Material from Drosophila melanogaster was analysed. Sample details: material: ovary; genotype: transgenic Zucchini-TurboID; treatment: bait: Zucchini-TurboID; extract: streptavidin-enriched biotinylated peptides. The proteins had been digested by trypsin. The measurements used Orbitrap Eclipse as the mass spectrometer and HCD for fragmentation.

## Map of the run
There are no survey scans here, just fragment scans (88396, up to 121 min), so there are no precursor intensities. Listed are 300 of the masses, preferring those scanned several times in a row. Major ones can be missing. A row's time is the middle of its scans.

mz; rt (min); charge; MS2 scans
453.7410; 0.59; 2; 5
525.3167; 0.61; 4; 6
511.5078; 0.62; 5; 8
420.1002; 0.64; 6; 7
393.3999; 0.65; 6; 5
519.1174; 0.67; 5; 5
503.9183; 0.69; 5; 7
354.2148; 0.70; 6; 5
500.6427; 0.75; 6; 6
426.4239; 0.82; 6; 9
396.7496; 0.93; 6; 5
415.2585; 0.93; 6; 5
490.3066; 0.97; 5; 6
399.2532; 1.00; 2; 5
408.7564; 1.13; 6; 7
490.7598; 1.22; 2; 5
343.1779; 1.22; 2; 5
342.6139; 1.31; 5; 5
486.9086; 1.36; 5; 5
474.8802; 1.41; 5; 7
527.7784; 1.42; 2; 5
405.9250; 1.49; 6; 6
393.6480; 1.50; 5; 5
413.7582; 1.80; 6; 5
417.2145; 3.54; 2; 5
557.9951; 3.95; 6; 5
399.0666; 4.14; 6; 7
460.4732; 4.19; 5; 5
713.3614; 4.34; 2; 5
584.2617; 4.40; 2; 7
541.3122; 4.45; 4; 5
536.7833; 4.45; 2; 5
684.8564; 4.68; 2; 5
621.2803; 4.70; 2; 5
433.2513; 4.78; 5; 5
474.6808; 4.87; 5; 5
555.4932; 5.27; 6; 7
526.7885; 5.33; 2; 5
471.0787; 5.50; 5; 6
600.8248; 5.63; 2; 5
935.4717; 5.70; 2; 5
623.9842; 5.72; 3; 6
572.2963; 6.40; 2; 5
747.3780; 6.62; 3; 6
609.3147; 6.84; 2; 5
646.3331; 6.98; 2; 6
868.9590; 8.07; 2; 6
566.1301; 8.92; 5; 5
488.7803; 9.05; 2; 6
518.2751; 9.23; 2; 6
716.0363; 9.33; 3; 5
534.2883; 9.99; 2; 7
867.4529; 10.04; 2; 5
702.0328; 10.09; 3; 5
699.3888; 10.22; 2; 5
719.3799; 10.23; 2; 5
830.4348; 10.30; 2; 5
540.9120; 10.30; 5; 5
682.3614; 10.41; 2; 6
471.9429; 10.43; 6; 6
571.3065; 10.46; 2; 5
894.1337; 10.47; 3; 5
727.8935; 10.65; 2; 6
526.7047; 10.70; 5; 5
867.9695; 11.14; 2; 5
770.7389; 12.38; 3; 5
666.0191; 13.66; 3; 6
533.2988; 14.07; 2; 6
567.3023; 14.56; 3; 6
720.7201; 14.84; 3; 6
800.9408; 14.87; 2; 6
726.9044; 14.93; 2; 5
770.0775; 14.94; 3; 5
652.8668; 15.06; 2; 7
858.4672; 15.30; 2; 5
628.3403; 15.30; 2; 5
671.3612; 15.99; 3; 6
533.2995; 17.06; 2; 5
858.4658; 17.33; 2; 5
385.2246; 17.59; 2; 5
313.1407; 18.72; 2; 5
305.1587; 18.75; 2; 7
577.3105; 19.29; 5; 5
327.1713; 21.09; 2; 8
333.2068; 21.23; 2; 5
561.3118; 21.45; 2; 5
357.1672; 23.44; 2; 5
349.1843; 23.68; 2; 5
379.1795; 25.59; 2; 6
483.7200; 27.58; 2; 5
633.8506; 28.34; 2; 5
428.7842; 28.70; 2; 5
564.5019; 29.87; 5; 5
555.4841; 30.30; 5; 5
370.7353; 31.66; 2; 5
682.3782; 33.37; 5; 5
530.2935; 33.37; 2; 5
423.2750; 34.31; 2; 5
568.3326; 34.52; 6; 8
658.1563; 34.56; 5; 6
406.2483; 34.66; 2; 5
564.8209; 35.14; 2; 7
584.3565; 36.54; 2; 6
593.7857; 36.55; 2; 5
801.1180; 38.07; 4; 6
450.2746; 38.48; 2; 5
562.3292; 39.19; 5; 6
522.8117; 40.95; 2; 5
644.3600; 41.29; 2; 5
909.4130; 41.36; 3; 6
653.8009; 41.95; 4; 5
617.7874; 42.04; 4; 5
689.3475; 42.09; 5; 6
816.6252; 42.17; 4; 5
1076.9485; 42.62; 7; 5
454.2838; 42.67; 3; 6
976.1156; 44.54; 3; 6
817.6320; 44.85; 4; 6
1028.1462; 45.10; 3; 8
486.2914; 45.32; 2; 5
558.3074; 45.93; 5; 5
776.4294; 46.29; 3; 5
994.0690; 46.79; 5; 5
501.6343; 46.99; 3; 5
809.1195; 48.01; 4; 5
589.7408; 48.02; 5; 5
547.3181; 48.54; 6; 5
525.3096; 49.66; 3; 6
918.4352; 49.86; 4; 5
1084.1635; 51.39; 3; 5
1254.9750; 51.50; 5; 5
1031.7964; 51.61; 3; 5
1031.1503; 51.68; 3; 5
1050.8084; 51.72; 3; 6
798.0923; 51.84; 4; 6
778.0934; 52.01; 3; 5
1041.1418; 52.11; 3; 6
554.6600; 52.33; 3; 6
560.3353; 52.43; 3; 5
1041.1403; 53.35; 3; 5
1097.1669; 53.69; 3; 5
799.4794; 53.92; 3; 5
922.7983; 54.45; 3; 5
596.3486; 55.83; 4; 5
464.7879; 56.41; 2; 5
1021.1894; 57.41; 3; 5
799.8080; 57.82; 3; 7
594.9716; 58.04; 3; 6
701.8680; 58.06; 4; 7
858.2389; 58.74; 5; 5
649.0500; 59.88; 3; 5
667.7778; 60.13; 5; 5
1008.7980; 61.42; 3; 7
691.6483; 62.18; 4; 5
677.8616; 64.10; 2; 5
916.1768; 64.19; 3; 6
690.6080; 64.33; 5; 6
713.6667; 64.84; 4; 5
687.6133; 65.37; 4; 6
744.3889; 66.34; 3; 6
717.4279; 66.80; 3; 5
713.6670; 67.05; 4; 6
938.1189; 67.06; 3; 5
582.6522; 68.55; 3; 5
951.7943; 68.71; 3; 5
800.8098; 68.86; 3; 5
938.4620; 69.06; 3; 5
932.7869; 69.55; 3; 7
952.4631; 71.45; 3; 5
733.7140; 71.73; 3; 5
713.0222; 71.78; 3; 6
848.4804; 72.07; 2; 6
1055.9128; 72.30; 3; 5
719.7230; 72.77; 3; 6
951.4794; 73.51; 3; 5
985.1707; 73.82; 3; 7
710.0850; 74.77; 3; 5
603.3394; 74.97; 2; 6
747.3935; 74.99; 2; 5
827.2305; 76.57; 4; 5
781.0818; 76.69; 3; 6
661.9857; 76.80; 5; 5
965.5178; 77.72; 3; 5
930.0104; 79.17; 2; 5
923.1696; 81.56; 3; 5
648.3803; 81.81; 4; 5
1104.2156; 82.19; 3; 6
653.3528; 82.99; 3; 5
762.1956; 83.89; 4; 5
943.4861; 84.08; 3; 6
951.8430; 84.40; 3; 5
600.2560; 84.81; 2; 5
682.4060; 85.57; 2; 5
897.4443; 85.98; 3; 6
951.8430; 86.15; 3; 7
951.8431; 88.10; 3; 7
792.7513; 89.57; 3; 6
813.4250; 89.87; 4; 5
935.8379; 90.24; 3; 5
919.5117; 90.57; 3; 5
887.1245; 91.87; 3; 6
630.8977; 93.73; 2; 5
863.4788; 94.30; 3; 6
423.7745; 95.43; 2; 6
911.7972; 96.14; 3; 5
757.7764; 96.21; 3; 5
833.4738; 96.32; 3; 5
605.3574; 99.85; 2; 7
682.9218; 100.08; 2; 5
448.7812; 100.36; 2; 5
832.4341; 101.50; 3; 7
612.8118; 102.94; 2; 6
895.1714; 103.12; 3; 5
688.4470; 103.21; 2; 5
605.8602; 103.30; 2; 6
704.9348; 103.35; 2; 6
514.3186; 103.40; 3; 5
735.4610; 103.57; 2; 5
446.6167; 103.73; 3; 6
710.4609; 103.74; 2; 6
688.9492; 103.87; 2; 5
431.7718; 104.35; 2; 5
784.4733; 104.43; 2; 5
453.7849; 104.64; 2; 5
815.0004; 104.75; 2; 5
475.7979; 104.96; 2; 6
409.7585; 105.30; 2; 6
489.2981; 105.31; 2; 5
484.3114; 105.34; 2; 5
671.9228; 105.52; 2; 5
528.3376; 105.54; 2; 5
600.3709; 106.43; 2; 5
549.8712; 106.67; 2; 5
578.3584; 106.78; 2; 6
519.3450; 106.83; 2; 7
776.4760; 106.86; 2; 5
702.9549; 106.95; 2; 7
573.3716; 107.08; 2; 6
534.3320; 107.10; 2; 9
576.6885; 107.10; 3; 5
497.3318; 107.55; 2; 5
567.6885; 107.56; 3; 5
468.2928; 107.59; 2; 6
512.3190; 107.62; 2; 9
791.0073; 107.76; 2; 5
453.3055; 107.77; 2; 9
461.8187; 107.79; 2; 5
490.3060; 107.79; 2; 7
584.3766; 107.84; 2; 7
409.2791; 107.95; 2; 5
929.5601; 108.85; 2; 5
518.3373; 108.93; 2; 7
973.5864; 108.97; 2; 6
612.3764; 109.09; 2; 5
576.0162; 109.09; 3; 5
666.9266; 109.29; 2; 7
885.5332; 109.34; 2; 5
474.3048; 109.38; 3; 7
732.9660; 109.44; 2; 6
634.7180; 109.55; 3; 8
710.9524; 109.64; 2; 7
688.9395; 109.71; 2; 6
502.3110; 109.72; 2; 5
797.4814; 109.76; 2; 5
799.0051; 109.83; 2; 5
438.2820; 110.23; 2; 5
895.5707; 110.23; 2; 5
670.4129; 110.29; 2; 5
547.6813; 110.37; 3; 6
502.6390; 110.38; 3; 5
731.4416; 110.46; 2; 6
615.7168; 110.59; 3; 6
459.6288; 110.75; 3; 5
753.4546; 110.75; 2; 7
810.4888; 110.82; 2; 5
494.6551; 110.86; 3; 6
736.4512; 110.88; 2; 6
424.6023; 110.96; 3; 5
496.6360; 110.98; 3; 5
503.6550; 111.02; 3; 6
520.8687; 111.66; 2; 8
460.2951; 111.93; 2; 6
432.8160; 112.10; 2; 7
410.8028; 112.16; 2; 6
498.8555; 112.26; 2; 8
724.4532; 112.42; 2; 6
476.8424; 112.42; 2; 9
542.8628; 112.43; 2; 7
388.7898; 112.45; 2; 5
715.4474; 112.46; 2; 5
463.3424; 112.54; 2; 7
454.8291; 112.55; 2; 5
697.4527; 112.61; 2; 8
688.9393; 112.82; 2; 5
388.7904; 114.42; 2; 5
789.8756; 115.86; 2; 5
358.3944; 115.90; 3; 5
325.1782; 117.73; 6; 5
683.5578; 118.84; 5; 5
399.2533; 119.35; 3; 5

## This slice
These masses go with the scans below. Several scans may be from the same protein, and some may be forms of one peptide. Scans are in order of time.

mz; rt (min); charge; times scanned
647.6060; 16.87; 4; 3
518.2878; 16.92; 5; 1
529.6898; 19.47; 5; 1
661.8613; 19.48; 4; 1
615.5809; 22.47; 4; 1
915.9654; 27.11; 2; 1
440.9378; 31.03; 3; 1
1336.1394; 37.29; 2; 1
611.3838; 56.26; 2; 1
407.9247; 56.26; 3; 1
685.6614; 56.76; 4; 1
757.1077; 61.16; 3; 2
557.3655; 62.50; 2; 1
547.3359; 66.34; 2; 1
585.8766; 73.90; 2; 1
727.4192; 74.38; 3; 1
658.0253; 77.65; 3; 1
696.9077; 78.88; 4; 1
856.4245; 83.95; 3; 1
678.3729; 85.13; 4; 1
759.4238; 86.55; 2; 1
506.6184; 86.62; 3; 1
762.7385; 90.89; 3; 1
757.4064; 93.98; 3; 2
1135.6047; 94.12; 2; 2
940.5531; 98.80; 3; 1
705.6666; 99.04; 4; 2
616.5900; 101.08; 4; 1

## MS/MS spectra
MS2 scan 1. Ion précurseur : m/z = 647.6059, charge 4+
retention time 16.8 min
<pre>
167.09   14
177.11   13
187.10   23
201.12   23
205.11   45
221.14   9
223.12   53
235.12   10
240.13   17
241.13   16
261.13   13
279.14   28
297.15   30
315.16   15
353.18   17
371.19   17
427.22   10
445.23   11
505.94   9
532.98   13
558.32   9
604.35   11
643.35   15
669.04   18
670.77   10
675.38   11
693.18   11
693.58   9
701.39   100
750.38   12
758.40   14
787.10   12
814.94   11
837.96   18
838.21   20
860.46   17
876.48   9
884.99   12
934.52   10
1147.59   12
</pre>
Shortlist:
- KDTPKYGLIYHAQLVGQASQKNK: tentative
Source protein: Nucleolar protein 58 (nop5, Q9VM69), if the peptide is right
Annotation:
b13(3+)	505.94
y5	604.35
parent-NH3(4+)	643.35
y6	675.38
b13(2+)	758.40
b14(2+)	814.94
y8	860.46

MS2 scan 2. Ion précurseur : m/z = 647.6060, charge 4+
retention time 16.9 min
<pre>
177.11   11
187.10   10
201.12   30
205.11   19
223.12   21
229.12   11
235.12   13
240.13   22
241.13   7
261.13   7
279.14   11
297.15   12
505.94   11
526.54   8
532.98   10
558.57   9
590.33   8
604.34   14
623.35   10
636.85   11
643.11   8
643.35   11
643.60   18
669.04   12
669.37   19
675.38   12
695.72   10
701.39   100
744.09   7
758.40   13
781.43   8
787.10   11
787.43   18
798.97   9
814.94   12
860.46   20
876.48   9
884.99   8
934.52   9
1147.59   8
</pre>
Shortlist:
- KDTPKYGLIYHAQLVGQASQKNK: fairly confident
Source protein: Nucleolar protein 58 (nop5, Q9VM69)
Annotation:
b13(3+)	505.94
y5	604.34
parent-H2O(4+)	643.11
parent-NH3(4+)	643.35
parent-NH3(4+) iso1	643.60
y6	675.38
b13(2+)	758.40
b14(2+)	814.94
y8	860.46

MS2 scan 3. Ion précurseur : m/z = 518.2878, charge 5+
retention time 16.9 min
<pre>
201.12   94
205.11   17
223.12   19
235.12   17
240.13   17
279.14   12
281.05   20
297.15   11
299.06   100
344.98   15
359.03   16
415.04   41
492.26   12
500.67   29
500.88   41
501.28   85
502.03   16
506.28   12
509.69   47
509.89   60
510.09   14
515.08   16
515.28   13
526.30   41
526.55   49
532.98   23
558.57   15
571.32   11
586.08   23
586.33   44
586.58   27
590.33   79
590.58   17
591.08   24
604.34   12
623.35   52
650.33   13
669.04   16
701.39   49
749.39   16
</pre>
Shortlist:
- KDTPKYGLIYHAQLVGQASQKNK: tentative
- DIEKPHVGDSASVHRIRITLTSR: doubtful
Source protein: Nucleolar protein 58 (nop5, Q9VM69), if the peptide is right
Annotation for the leading candidate:
y5-H2O	586.33
b10(2+)	590.33
y5	604.34
b13-H2O(2+)	749.39

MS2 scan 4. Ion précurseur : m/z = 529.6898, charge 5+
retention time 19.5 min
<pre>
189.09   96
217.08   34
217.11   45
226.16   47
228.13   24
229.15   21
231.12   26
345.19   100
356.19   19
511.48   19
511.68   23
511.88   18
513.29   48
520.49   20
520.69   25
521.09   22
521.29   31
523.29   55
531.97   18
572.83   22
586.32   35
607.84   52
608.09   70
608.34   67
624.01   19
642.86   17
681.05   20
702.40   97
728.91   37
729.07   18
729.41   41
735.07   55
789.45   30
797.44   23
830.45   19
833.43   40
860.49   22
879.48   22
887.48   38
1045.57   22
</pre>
Shortlist:
- DTPKYGLIYHAQLVGQASQKNKGK: fairly confident
Source protein: Nucleolar protein 58 (nop5, Q9VM69)
Annotation:
a2	189.09
b2	217.08
internal VGQA	356.19
y10(2+)	523.29
y15(3+)	531.97
y11(2+)	572.83
y16(3+)	586.32
y17(3+)	624.01
y14(2+)	728.91
y20(3+)	735.07
y7	789.45
y15(2+)	797.44
y8	860.49
y10	1045.57

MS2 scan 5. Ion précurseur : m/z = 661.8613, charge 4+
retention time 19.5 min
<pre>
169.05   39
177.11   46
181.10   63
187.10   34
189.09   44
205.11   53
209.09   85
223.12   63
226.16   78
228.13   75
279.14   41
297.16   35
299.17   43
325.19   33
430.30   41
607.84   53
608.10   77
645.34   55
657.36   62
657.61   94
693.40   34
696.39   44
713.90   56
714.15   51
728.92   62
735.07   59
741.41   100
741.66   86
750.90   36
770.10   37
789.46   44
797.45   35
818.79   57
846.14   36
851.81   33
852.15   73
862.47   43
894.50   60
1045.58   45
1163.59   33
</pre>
The same neutral mass as scan 4, at another charge and at about the same time. Shared peaks include scan 4's y7, y10, y14(2+), y15(2+) and y20(3+).
Shortlist:
- DTPKYGLIYHAQLVGQASQKNKGK: fairly confident
Source protein: Nucleolar protein 58 (nop5, Q9VM69)
Annotation:
a2	189.09
y22(4+)	607.84
y22(4+) iso1	608.10
parent-H2O(4+)	657.36
parent-NH3(4+)	657.61
y13(2+)	693.40
y14(2+)	728.92
y20(3+)	735.07
b13(2+)	750.90
y7	789.46
y15(2+)	797.45
y10	1045.58

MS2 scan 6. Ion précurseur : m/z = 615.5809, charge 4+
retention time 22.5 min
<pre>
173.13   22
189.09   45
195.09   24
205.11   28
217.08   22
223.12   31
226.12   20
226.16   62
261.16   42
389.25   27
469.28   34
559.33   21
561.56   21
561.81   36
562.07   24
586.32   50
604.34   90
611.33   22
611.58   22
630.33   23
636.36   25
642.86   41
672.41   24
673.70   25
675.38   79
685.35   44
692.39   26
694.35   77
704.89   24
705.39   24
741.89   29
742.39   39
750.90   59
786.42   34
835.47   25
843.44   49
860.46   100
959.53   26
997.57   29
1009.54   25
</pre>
Compared with scan 2, this peptide measures about 128.10 Da lighter. Recurring here: that scan's y5, y6 and y8. Shifted by that mass, divided by the ion's charge: scan 2's b13(2+) to 694.35 (b12(2+) here), b14(2+) to 750.90 (b13(2+) here).
Shortlist:
- DTPKYGLIYHAQLVGQASQKNK: confident
Source protein: Nucleolar protein 58 (nop5, Q9VM69)
Annotation:
a2	189.09
b2	217.08
internal PK	226.16
y2	261.16
y3	389.25
internal PKYGL	559.33
y20(4+)	561.56
y20(4+) iso1	561.81
y20(4+) iso2	562.07
y5	604.34
parent-NH3(4+)	611.33
parent-NH3(4+) iso1	611.58
b11(2+)	630.33
y12(2+)	636.36
internal PKYGLI	672.41
y6	675.38
b12-H2O(2+)	685.35
b12(2+)	694.35
y13(2+)	704.89
y13(2+) iso1	705.39
b13-H2O(2+)	741.89
b13-H2O(2+) iso1	742.39
b13(2+)	750.90
y14(2+)	786.42
y8-NH3	843.44
y8	860.46
y9	959.53
y18(2+)	1009.54

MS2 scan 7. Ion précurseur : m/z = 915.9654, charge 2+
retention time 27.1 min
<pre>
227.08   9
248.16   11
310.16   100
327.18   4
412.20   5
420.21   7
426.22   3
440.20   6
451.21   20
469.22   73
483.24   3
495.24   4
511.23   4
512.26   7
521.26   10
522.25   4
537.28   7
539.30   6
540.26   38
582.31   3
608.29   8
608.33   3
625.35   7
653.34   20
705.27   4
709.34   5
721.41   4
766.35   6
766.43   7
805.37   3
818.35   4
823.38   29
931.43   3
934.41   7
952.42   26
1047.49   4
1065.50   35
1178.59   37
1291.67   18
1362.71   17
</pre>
Shortlist:
- GGK[Biotin]AIIIEGGTSTGDTK: fairly confident
Source protein: Eukaryotic translation initiation factor 4 gamma 2 (dNAT1, Q5KTT4)
Annotation:
y2	248.16
internal GK[Biotin]	412.20
y4	420.21
internal K[Biotin]A	426.22
b3-H2O	451.21
b3	469.22
internal GK[Biotin]A	483.24
a4	512.26
y5	521.26
b4-H2O	522.25
internal K[Biotin]AI	539.30
b4	540.26
y6	608.29
a5	625.35
b5	653.34
y7	709.34
y8	766.35
b6	766.43
y9-H2O	805.37
y9	823.38
y10-H2O	934.41
y10	952.42
y11-H2O	1047.49
y11	1065.50
y12	1178.59
y13	1291.67
y14	1362.71

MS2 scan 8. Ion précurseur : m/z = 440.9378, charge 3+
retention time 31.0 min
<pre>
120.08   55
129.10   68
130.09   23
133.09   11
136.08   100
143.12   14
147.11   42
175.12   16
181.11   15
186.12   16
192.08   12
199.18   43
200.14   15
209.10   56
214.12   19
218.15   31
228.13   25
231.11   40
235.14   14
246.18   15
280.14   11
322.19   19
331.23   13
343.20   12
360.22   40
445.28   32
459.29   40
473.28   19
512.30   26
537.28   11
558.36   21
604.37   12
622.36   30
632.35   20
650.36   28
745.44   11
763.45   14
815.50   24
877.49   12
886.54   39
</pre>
Shortlist:
- LIAHAGSLINLAK: confident
Source protein: Nucleolar protein 58 (nop5, Q9VM69)
Annotation:
y1-H2O	129.10
y1-NH3	130.09
y1	147.11
a2	199.18
y2-H2O	200.14
y2	218.15
internal AHA	280.14
internal IAH	322.19
y3	331.23
y4	445.28
y10(2+)	512.30
y5	558.36
y12(2+)	604.37
b7-H2O	632.35
b7	650.36
b8-H2O	745.44
b8	763.45
y8	815.50
y9	886.54

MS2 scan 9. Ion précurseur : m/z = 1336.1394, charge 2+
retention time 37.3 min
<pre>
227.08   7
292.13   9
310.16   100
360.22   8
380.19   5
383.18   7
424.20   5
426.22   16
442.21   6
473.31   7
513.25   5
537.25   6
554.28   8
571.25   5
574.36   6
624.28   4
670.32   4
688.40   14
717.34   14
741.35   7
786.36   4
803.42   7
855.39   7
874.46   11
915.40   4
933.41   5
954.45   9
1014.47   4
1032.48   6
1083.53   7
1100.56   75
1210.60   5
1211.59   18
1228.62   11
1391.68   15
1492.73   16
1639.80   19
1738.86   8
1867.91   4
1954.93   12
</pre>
Shortlist:
- YQAK[Biotin]SEVFTYQPEADNTLNVK: fairly confident
Source protein: Nucleolar protein 58 (nop5, Q9VM69)
Annotation:
b2	292.13
y3	360.22
internal K[Biotin]S-H2O	424.20
internal AK[Biotin]	426.22
internal K[Biotin]S	442.21
y4	473.31
internal AK[Biotin]S	513.25
internal QAK[Biotin]	554.28
internal K[Biotin]SE	571.25
y5	574.36
internal K[Biotin]SEV	670.32
y6	688.40
b4	717.34
b11(2+)	786.36
y7	803.42
y8	874.46
b6-H2O	915.40
b6	933.41
b7-H2O	1014.47
b7	1032.48
y10-NH3	1083.53
y10	1100.56
y11-H2O	1210.60
y11-NH3	1211.59
y11	1228.62
y12	1391.68
y13	1492.73
y14	1639.80
y15	1738.86
y16	1867.91
y17	1954.93

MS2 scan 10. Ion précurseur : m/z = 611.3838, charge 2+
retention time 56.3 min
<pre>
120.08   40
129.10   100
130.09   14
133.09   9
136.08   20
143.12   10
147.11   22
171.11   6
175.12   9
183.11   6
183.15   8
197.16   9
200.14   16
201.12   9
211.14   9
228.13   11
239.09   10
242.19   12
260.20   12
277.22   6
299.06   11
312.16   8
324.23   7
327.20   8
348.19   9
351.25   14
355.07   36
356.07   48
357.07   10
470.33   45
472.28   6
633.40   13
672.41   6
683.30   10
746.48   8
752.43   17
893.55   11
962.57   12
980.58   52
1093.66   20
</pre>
Shortlist:
- KLSFLYPLLK: confident
Source protein: Eukaryotic translation initiation factor 4 gamma 2 (dNAT1, Q5KTT4)
Annotation:
immonium F	120.08
y1-H2O	129.10
y1-NH3	130.09
immonium Y	136.08
y1	147.11
internal LS-H2O	183.11
internal PL-CO	183.15
internal LS	201.12
internal PL	211.14
b2	242.19
y2	260.20
internal PLL	324.23
internal LSF	348.19
y4	470.33
y5	633.40
y6	746.48
b6	752.43
y7	893.55
b8	962.57
y8	980.58
y9	1093.66

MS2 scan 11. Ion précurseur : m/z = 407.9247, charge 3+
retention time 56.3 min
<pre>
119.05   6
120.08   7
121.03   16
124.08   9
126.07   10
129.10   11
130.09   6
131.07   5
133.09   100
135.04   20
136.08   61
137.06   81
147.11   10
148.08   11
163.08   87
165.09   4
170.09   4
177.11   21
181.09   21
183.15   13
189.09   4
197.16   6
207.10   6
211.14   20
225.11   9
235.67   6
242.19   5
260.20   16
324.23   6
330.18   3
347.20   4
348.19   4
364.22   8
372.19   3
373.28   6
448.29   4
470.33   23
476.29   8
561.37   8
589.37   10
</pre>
The same neutral mass as scan 10, at another charge and at about the same time. The peaks in common include scan 10's b2, y1, y2 and y4.
Shortlist:
- KLSFLYPLLK: confident
Source protein: Eukaryotic translation initiation factor 4 gamma 2 (dNAT1, Q5KTT4)
Annotation:
immonium F	120.08
y1-H2O	129.10
y1-NH3	130.09
immonium Y	136.08
y1	147.11
y4(2+)	235.67
b2	242.19
y2	260.20
internal PLL	324.23
internal LSF-H2O	330.18
internal LSF	348.19
y3	373.28
a4	448.29
y4	470.33
b4	476.29
a5	561.37
b5	589.37

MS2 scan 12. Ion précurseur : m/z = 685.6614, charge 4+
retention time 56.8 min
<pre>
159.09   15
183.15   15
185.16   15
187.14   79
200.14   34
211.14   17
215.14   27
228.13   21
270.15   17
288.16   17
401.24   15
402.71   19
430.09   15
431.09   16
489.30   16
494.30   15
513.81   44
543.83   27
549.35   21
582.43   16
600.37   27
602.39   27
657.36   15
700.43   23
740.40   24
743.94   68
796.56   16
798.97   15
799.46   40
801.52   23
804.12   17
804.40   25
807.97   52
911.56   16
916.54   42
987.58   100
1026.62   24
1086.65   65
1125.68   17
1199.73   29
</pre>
Shortlist:
- TLKKLLVDDVQSSLLVADAKLGTAIK: confident
Source protein: Nucleolar protein 58 (nop5, Q9VM69)
Annotation:
a2	187.14
internal AK	200.14
b2	215.14
internal VQ	228.13
internal SSL-H2O	270.15
internal SSL	288.16
internal SSLL	401.24
y5	489.30
y10(2+)	494.30
b9(2+)	513.81
y11(2+)	543.83
y12(2+)	600.37
y6	602.39
y14(2+)	700.43
y15(2+)	743.94
b7	796.56
y16-H2O(2+)	798.97
y16-NH3(2+)	799.46
y8	801.52
y16(2+)	807.97
y9	916.54
y10	987.58
b9	1026.62
y11	1086.65
b10	1125.68
y12	1199.73

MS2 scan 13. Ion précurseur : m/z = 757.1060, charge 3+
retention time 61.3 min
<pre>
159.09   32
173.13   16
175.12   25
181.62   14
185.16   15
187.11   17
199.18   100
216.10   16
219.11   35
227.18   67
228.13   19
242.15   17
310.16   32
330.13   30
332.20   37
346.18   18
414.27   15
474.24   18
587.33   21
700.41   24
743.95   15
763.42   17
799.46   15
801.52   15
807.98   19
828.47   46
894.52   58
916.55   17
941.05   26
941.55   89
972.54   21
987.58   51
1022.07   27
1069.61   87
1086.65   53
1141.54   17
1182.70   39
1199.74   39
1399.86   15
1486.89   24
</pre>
Against scan 12, this peptide measures about 470.32 Da lighter. Recurring here: that scan's y8, y9, y10, y11, y12, y15(2+) and y16(2+).
Shortlist:
- LLVDDVQSSLLVADAKLGTAIK: fairly confident
Source protein: Nucleolar protein 58 (nop5, Q9VM69)
Annotation:
a2	199.18
internal QS	216.10
b2	227.18
internal VQ	228.13
internal VDD	330.13
y4-H2O	414.27
y15(2+)	743.95
y16-NH3(2+)	799.46
y8	801.52
y16(2+)	807.98
y9	916.55
y19(2+)	972.54
y10	987.58
y20(2+)	1022.07
y11	1086.65
y12	1199.74
y14	1399.86
y15	1486.89
Likely also present: FAIIQLQLLQGNR (2+, m/z 757.45): y1 175.12, b2 219.11, b3 332.20, y3 346.18, y4 474.24, y5 587.33, y6 700.41, y7 828.47, y8 941.55, y9 1069.61, y10 1182.70

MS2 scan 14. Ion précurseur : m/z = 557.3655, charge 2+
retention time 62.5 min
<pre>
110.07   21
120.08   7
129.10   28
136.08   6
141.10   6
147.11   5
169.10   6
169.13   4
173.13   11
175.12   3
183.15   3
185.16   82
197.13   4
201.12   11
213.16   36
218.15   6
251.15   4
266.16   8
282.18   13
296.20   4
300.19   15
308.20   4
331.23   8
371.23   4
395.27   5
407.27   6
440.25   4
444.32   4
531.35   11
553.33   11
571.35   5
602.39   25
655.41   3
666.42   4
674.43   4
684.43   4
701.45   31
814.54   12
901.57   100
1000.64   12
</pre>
Shortlist:
- IVSLVASLLAK: confident
Source protein: Eukaryotic translation initiation factor 4 gamma 2 (dNAT1, Q5KTT4)
Annotation:
y1-H2O	129.10
y1	147.11
a2	185.16
y2-NH3	201.12
b2	213.16
y2	218.15
b3-H2O	282.18
b3	300.19
y3	331.23
internal SLVA	371.23
b4-H2O	395.27
y4	444.32
y5	531.35
y6	602.39
y7-NH3	684.43
y7	701.45
y8	814.54
y9	901.57
y10	1000.64

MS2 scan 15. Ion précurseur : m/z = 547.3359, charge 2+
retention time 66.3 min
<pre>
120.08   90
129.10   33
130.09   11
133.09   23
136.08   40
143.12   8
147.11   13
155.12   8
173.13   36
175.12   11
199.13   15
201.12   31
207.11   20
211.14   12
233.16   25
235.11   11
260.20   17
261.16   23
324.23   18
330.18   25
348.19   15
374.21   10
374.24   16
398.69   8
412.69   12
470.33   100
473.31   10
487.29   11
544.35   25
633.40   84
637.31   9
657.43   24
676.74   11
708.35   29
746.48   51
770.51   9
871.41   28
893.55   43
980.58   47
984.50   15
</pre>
Compared with scan 11, the neutral mass is about 128.10 Da lighter. Recurring here: that scan's y1, y2 and y4. Moved by the same mass: scan 11's b4 to 348.19 (b3 here).
Shortlist:
- LSFLYPLLK: confident
Source protein: Eukaryotic translation initiation factor 4 gamma 2 (dNAT1, Q5KTT4)
Annotation:
immonium F	120.08
y1-H2O	129.10
y1-NH3	130.09
immonium Y	136.08
y1	147.11
a2	173.13
b2	201.12
internal SF-CO	207.11
internal PL	211.14
internal SF	235.11
y2	260.20
internal PLL	324.23
b3-H2O	330.18
b3	348.19
internal LYP	374.21
y4	470.33
internal LYPL	487.29
y5	633.40
y6	746.48
y7	893.55
y8	980.58
Likely also present: M[Oxidation]RYVAAYLLAVLGGK (3+, m/z 547.64): y3 261.16, y4 374.24, y5 473.31, y6 544.35, b5 637.31, y7 657.43, b6 708.35, y8 770.51, b7 871.41, b8 984.50

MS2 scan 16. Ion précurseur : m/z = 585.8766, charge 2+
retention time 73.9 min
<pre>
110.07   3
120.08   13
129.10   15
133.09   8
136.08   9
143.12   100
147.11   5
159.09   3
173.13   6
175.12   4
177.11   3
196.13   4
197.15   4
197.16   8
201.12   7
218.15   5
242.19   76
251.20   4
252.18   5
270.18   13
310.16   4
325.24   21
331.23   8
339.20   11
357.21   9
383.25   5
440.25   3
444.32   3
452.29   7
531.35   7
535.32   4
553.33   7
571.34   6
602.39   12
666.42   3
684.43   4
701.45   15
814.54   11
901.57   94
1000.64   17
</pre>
Relative to scan 14, the neutral mass is about 57.02 Da heavier. Recurring here: that scan's y3, y4, y5, y6, y7, y8, y9 and y10. Moved by the same mass: that scan's b2 to 270.18, b3 to 357.21.
Shortlist:
- [Carbamidomethyl]-IVSLVASLLAK: fairly confident
Source protein: Eukaryotic translation initiation factor 4 gamma 2 (dNAT1, Q5KTT4)
Annotation:
y1-H2O	129.10
a1	143.12
y1	147.11
y2-NH3	201.12
y2	218.15
a2	242.19
b2	270.18
y3	331.23
b3-H2O	339.20
b3	357.21
y4	444.32
b4-H2O	452.29
y5	531.35
y6	602.39
y7-NH3	684.43
y7	701.45
y8	814.54
y9	901.57
y10	1000.64

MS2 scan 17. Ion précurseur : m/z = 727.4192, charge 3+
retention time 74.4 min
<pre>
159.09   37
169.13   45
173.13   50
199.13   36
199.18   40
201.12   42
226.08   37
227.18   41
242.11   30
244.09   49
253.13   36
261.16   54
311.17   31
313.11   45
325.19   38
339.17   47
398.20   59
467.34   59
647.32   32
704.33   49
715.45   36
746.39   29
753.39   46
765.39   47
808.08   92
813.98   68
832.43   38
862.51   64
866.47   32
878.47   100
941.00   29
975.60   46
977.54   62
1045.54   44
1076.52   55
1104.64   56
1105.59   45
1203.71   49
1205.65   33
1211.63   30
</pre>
Shortlist:
- [Gln->pyro-Glu]-QSNIKPNIVVEIFKQVVNK: confident
Source protein: Eukaryotic translation initiation factor 4 gamma 2 (dNAT1, Q5KTT4)
Annotation:
y2	261.16
b3	313.11
internal PNI	325.19
y6	715.45
b7	765.39
y14(2+)	813.98
y7	862.51
b8	878.47
y8	975.60
b9	977.54
y9	1104.64
y10	1203.71
b11	1205.65

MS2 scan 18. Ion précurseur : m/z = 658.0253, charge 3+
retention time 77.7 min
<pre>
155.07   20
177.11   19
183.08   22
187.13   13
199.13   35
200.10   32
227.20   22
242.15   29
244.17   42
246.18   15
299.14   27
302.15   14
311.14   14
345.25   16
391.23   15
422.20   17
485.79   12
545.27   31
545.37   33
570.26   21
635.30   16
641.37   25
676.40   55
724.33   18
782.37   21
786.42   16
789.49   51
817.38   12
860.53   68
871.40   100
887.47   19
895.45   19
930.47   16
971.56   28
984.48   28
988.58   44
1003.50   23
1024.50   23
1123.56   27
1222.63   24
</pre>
Shortlist:
- YYKDPGFIQALMTVVVK: confident
Source protein: Eukaryotic translation initiation factor 4 gamma 2 (dNAT1, Q5KTT4)
Annotation:
internal IQ	242.15
y2	246.18
a2	299.14
internal PGF	302.15
y3	345.25
y9-H2O(2+)	485.79
y5	545.37
b4	570.26
y6	676.40
b6	724.33
y7	789.49
y8	860.53
b7	871.40
y9-NH3	971.56
b8	984.48
y9	988.58
Likely also present: AQYFIKVVELFDEFPK (3+, m/z 658.35): b2 200.10, y2 244.17, y3 391.23, y5 635.30, y6 782.37, y7 895.45, y8 1024.50, y9 1123.56, y10 1222.63

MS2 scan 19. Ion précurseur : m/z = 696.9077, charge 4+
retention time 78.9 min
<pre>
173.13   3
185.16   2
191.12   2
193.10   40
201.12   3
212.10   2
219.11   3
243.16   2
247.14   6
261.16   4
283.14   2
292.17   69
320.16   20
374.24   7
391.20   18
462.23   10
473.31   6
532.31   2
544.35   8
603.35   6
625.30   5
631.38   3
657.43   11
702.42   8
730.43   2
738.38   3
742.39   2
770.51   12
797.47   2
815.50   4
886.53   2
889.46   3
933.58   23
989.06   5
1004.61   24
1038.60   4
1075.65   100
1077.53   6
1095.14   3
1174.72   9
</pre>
Shortlist:
- APNLTVLVGDTVGARLIAHAGSLINLAK: tentative
Source protein: Nucleolar protein 58 (nop5, Q9VM69), if the peptide is right
Annotation:
y2-NH3	201.12
b3	283.14
y22(3+)	730.43
y8	815.50
y9	886.53
y20(2+)	989.06
y21(2+)	1038.60
y22(2+)	1095.14

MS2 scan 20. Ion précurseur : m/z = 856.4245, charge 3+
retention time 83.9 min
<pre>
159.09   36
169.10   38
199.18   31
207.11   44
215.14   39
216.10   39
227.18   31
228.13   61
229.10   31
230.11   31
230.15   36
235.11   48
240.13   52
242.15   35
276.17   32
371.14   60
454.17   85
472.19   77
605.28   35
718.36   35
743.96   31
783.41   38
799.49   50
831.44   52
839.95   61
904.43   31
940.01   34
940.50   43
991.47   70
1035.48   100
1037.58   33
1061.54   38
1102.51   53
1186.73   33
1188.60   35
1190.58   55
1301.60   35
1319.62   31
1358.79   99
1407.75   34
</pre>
Shortlist:
- FSPDKIDTMIVQAQC[Carbamidomethyl]LLDDLDK selected as M+2: fairly confident
Source protein: Nucleolar protein 58 (nop5, Q9VM69)
Annotation:
a2	207.11
b2	235.11
y5	605.28
y6	718.36
y7	831.44
b8	904.43
y8	991.47
b9	1035.48
y9-NH3	1102.51
y10	1190.58
y11-NH3	1301.60

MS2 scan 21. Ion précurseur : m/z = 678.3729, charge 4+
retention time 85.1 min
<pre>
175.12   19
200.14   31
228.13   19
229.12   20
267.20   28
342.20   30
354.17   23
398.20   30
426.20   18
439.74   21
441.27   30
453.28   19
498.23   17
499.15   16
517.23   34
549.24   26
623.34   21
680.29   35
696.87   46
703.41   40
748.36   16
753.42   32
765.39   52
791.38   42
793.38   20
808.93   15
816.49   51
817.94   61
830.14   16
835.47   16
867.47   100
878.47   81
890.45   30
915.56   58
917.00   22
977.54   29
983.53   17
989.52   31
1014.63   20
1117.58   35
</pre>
Compared with scan 17, the neutral mass is about 530.23 Da heavier. The peaks in common include scan 17's b7, b8 and b9. Moved by the same mass: that scan's y2 to 791.38 (y6 here).
Shortlist:
- [Gln->pyro-Glu]-QSNIKPNIVVEIFKQVVNKMNER: confident
Source protein: Eukaryotic translation initiation factor 4 gamma 2 (dNAT1, Q5KTT4)
Annotation:
y1	175.12
internal NI-CO	200.14
internal NI	228.13
internal VE	229.12
internal VEI	342.20
a4	398.20
b4	426.20
b8(2+)	439.74
internal IVVE	441.27
internal NIKP	453.28
y4	549.24
y10(2+)	623.34
y11(2+)	696.87
b7-NH3	748.36
y12(2+)	753.42
b7	765.39
y6	791.38
y13-H2O(2+)	808.93
y13(2+)	817.94
y14(2+)	867.47
b8	878.47
y7	890.45
y15(2+)	917.00
b9	977.54
y8	989.52
y9	1117.58

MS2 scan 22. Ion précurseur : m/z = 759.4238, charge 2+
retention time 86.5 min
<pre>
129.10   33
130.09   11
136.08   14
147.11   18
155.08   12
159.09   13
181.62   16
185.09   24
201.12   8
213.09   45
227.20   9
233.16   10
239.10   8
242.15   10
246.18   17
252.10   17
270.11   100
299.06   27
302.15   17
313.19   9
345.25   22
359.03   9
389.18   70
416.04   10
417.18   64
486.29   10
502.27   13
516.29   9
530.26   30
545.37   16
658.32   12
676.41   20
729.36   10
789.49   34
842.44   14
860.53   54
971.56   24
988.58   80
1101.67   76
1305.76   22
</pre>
Compared with scan 18, the neutral mass is about 454.22 Da lighter. Recurring here: that scan's y2, y3, y5, y6, y7, y8 and y9. Moved by the same mass: scan 18's b6 to 270.11 (b3 here), b7 to 417.18 (b4 here), b8 to 530.26 (b5 here).
Shortlist:
- DPGFIQALMTVVVK: confident
Source protein: Eukaryotic translation initiation factor 4 gamma 2 (dNAT1, Q5KTT4)
Annotation:
y1-H2O	129.10
y1-NH3	130.09
y1	147.11
internal PG	155.08
a2	185.09
internal TV	201.12
b2	213.09
internal IQ	242.15
y2	246.18
b3-H2O	252.10
b3	270.11
internal PGF	302.15
internal IQA	313.19
y3	345.25
a4	389.18
b4	417.18
y9-NH3(2+)	486.29
a5	502.27
b5	530.26
y5	545.37
b6	658.32
y6	676.41
b7	729.36
y7	789.49
b8	842.44
y8	860.53
y9-NH3	971.56
y9	988.58
y10	1101.67
y12	1305.76

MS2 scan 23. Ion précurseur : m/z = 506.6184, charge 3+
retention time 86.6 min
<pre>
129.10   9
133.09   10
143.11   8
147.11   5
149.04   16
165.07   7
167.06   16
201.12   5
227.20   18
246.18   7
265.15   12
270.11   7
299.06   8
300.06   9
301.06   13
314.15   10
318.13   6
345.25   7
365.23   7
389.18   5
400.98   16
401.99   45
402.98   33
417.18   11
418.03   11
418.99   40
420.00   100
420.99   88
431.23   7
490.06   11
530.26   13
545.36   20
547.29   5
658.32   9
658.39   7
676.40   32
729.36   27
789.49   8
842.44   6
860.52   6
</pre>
Same neutral mass as scan 22, in a different charge state and at about the same time. The peaks in common include that scan's b8, y1, y2, y3, y5, y6, y7 and y8.
Shortlist:
- DPGFIQALMTVVVK: confident
Source protein: Eukaryotic translation initiation factor 4 gamma 2 (dNAT1, Q5KTT4)
Annotation:
y1-H2O	129.10
y1	147.11
y2	246.18
b3	270.11
y3	345.25
a4	389.18
b4	417.18
internal MTVV	431.23
b5	530.26
y5	545.36
b6	658.32
y6-H2O	658.39
y6	676.40
b7	729.36
y7	789.49
b8	842.44
y8	860.52

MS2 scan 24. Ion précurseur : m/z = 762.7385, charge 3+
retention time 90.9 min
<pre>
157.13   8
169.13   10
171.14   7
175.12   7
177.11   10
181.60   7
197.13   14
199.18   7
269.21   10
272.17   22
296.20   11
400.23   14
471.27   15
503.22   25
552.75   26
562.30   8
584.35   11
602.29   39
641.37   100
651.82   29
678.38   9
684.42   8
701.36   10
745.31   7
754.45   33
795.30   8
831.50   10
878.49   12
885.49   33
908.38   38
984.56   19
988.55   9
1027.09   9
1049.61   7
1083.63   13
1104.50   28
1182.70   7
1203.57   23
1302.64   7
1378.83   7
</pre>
Shortlist:
- M[Oxidation]PDGSYQLPVVVVMLGLAQPR: confident
Source protein: SD07787p (Mipep, Q8T8Q1)
Annotation:
internal PV-CO	169.13
y1	175.12
internal PV	197.13
y2	272.17
internal PVV	296.20
y3	400.23
y4	471.27
y5	584.35
y6	641.37
y7	754.45
b7	795.30
y8	885.49
b8	908.38
y9	984.56
y10	1083.63
b10	1104.50
y11	1182.70
b11	1203.57
b12	1302.64
y13	1378.83

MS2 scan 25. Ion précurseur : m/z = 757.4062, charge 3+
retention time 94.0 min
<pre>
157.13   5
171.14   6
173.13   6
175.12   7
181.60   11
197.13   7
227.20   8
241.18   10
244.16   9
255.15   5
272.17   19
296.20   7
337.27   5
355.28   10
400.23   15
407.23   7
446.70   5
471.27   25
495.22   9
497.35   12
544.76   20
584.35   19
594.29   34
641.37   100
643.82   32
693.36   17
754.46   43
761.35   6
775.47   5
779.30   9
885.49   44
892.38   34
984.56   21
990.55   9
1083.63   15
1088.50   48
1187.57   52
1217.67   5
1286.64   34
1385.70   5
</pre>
Compared with scan 24, this peptide measures about 16.00 Da lighter. Shared peaks include that scan's y3, y4, y5, y6, y7, y8, y9 and y10. Moved by the same mass: that scan's b7 to 779.30, b8 to 892.38, b10 to 1088.50, b11 to 1187.57, b12 to 1286.64.
Shortlist:
- MPDGSYQLPVVVVMLGLAQPR: fairly confident
Source protein: SD07787p (Mipep, Q8T8Q1)
Annotation:
y1	175.12
internal PV	197.13
y2-NH3	255.15
y2	272.17
internal PVV	296.20
y3	400.23
y4	471.27
y5	584.35
y6	641.37
y7	754.46
b7	779.30
y8	885.49
b8	892.38
y9	984.56
y10	1083.63
b10	1088.50
b11	1187.57
b12	1286.64
b13	1385.70

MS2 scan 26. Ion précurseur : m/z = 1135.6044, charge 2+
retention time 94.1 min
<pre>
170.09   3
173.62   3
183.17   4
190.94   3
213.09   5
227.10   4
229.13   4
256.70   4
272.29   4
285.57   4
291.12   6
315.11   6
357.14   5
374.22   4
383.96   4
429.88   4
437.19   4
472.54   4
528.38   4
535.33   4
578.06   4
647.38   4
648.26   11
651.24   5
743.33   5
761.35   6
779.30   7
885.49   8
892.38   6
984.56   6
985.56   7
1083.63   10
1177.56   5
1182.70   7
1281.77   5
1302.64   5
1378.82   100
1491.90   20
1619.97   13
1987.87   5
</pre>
The same neutral mass as scan 25, in a different charge state and at about the same time. Recurring here: scan 25's b7, b8, y8, y9 and y10.
Shortlist:
- MPDGSYQLPVVVVMLGLAQPR: fairly confident
Source protein: SD07787p (Mipep, Q8T8Q1)
Annotation:
internal PD	213.09
internal PDGS	357.14
internal PDGSYQ	648.26
b6	651.24
b7	779.30
y8	885.49
b8	892.38
y9	984.56
y9 iso1	985.56
y10	1083.63
y11	1182.70
y12	1281.77
y13	1378.82
y14	1491.90
y15	1619.97

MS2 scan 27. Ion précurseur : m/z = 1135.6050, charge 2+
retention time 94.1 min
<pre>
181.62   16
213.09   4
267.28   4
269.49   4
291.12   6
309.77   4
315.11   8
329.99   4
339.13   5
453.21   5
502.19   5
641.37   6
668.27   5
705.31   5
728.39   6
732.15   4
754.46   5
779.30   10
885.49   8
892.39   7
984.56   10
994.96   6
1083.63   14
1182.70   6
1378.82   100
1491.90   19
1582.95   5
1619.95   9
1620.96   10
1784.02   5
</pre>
Same precursor as scan 26 and at about the same time. The peaks in common include scan 26's b8, y8, y9, y10, y11, y13, y14 and y15.
Shortlist:
- MPDGSYQLPVVVVMLGLAQPR: fairly confident
Source protein: SD07787p (Mipep, Q8T8Q1)
Annotation:
internal PD	213.09
y6	641.37
y7	754.46
b7	779.30
y8	885.49
b8	892.39
y9	984.56
y10	1083.63
y11	1182.70
y13	1378.82
y14	1491.90
y15	1619.95
y15 iso1	1620.96

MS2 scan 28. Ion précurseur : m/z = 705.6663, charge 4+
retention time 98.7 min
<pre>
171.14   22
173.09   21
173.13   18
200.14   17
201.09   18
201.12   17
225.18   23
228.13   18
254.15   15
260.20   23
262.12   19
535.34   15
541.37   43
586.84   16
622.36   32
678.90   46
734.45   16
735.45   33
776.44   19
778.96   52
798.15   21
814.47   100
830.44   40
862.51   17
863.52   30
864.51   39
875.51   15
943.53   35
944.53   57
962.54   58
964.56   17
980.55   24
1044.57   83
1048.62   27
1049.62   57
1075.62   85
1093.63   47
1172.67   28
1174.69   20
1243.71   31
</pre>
Shortlist:
- EALNPRIVSLVASLLAKTIC[Carbamidomethyl]EPALLK: confident
Source protein: Eukaryotic translation initiation factor 4 gamma 2 (dNAT1, Q5KTT4)
Annotation:
a2	173.09
internal SL-CO	173.13
internal AK	200.14
b2	201.09
internal SL	201.12
internal LN	228.13
y2	260.20
y5	541.37
y10(2+)	586.84
y11(2+)	622.36
y12(2+)	678.90
b7-H2O	776.44
y14(2+)	778.96
y22(3+)	798.15
y15(2+)	814.47
y7	830.44
b8-H2O	875.51
y8	943.53
b9-H2O	962.54
b9	980.55
y9	1044.57
b20(2+)	1075.62
b10	1093.63
y10	1172.67
b11-H2O	1174.69
y11	1243.71
Likely also present: GFGVSVQGIIIYR (2+, m/z 704.90): b3 262.12, y6 734.45, y7 862.51, y9 1048.62

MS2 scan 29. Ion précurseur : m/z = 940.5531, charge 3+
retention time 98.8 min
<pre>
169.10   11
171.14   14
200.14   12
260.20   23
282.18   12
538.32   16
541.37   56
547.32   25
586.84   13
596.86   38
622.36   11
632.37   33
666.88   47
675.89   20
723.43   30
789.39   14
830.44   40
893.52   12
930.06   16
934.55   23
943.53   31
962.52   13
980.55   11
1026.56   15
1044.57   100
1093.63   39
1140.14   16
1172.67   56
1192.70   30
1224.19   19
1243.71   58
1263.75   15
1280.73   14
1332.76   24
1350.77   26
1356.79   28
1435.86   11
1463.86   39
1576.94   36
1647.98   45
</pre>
Same neutral mass as scan 28, in a different charge state and at about the same time. The peaks in common include scan 28's y5, y7, y8, y9, y10, y10(2+), y11 and y11(2+).
Shortlist:
- EALNPRIVSLVASLLAKTIC[Carbamidomethyl]EPALLK: confident
Source protein: Eukaryotic translation initiation factor 4 gamma 2 (dNAT1, Q5KTT4)
Annotation:
internal PA	169.10
internal AK	200.14
y2	260.20
internal PAL	282.18
b10-H2O(2+)	538.32
y5	541.37
b10(2+)	547.32
y10(2+)	586.84
b11(2+)	596.86
y11(2+)	622.36
b12(2+)	632.37
b13-H2O(2+)	666.88
b13(2+)	675.89
b14-H2O(2+)	723.43
y7	830.44
b8	893.52
b18-H2O(2+)	930.06
parent-H2O(3+)	934.55
y8	943.53
b9	980.55
y9-H2O	1026.56
y9	1044.57
b10	1093.63
b21(2+)	1140.14
y10	1172.67
b11	1192.70
b23(2+)	1224.19
y11	1243.71
b12	1263.75
b24(2+)	1280.73
b13-H2O	1332.76
b13	1350.77
y12	1356.79
a14	1435.86
b14	1463.86
b15	1576.94
b16	1647.98

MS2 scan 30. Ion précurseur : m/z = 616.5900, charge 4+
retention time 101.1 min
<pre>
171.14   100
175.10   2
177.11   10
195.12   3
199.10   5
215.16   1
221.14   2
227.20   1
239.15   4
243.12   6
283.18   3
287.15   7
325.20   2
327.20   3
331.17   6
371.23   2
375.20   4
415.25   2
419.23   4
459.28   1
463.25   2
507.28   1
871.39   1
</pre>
Shortlist:
- YYKDPGFIQALMTVVVKYVTK: tentative
Source protein: Eukaryotic translation initiation factor 4 gamma 2 (dNAT1, Q5KTT4), if the peptide is right
Annotation:
b7	871.39

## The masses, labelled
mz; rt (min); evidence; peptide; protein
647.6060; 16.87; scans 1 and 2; KDTPKYGLIYHAQLVGQASQKNK; nop5
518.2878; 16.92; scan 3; KDTPKYGLIYHAQLVGQASQKNK (uncertain); nop5, if the peptide is right
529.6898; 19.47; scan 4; DTPKYGLIYHAQLVGQASQKNKGK; nop5
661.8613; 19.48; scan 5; DTPKYGLIYHAQLVGQASQKNKGK; nop5
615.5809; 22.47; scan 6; DTPKYGLIYHAQLVGQASQKNK; nop5
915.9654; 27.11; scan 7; GGK[Biotin]AIIIEGGTSTGDTK; dNAT1
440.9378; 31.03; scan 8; LIAHAGSLINLAK; nop5
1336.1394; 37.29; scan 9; YQAK[Biotin]SEVFTYQPEADNTLNVK; nop5
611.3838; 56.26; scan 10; KLSFLYPLLK; dNAT1
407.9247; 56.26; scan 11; KLSFLYPLLK; dNAT1
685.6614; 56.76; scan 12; TLKKLLVDDVQSSLLVADAKLGTAIK; nop5
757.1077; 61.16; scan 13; LLVDDVQSSLLVADAKLGTAIK; nop5
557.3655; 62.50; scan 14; IVSLVASLLAK; dNAT1
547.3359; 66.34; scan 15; LSFLYPLLK; dNAT1
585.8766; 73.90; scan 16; [Carbamidomethyl]-IVSLVASLLAK; dNAT1
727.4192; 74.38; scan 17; [Gln->pyro-Glu]-QSNIKPNIVVEIFKQVVNK; dNAT1
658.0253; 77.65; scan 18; YYKDPGFIQALMTVVVK; dNAT1
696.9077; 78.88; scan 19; APNLTVLVGDTVGARLIAHAGSLINLAK (uncertain); nop5, if the peptide is right
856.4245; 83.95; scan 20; FSPDKIDTMIVQAQC[Carbamidomethyl]LLDDLDK selected as M+2; nop5
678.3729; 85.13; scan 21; [Gln->pyro-Glu]-QSNIKPNIVVEIFKQVVNKMNER; dNAT1
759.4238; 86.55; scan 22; DPGFIQALMTVVVK; dNAT1
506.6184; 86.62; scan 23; DPGFIQALMTVVVK; dNAT1
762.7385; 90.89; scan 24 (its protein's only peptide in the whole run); M[Oxidation]PDGSYQLPVVVVMLGLAQPR; Mipep (rests on one peptide)
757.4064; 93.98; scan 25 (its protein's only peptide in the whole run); MPDGSYQLPVVVVMLGLAQPR; Mipep (rests on one peptide)
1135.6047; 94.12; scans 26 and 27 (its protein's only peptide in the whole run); MPDGSYQLPVVVVMLGLAQPR; Mipep (rests on one peptide)
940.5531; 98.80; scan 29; EALNPRIVSLVASLLAKTIC[Carbamidomethyl]EPALLK; dNAT1
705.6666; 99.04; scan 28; EALNPRIVSLVASLLAKTIC[Carbamidomethyl]EPALLK; dNAT1
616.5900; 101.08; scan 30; YYKDPGFIQALMTVVVKYVTK (uncertain); dNAT1, if the peptide is right

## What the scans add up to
- Scans 2, 4, 5, 6, 8, 9, 12, 13 and 20: 8 peptides of Nucleolar protein 58 (nop5, Q9VM69). These scans cover residues 75-100, 154-175, 299-311, 334-358 and 420-440 of its 511 residues. Scans 1, 3 and 19 may belong here too.
- Scans 7, 10, 11, 14, 15, 16, 17, 18, 21, 22, 23, 28 and 29: 9 peptides of Eukaryotic translation initiation factor 4 gamma 2 (dNAT1, Q5KTT4). These scans cover residues 78-94, 1233-1281, 1347-1356 and 1386-1402 of its 1526 residues. Scan 30 may belong here too.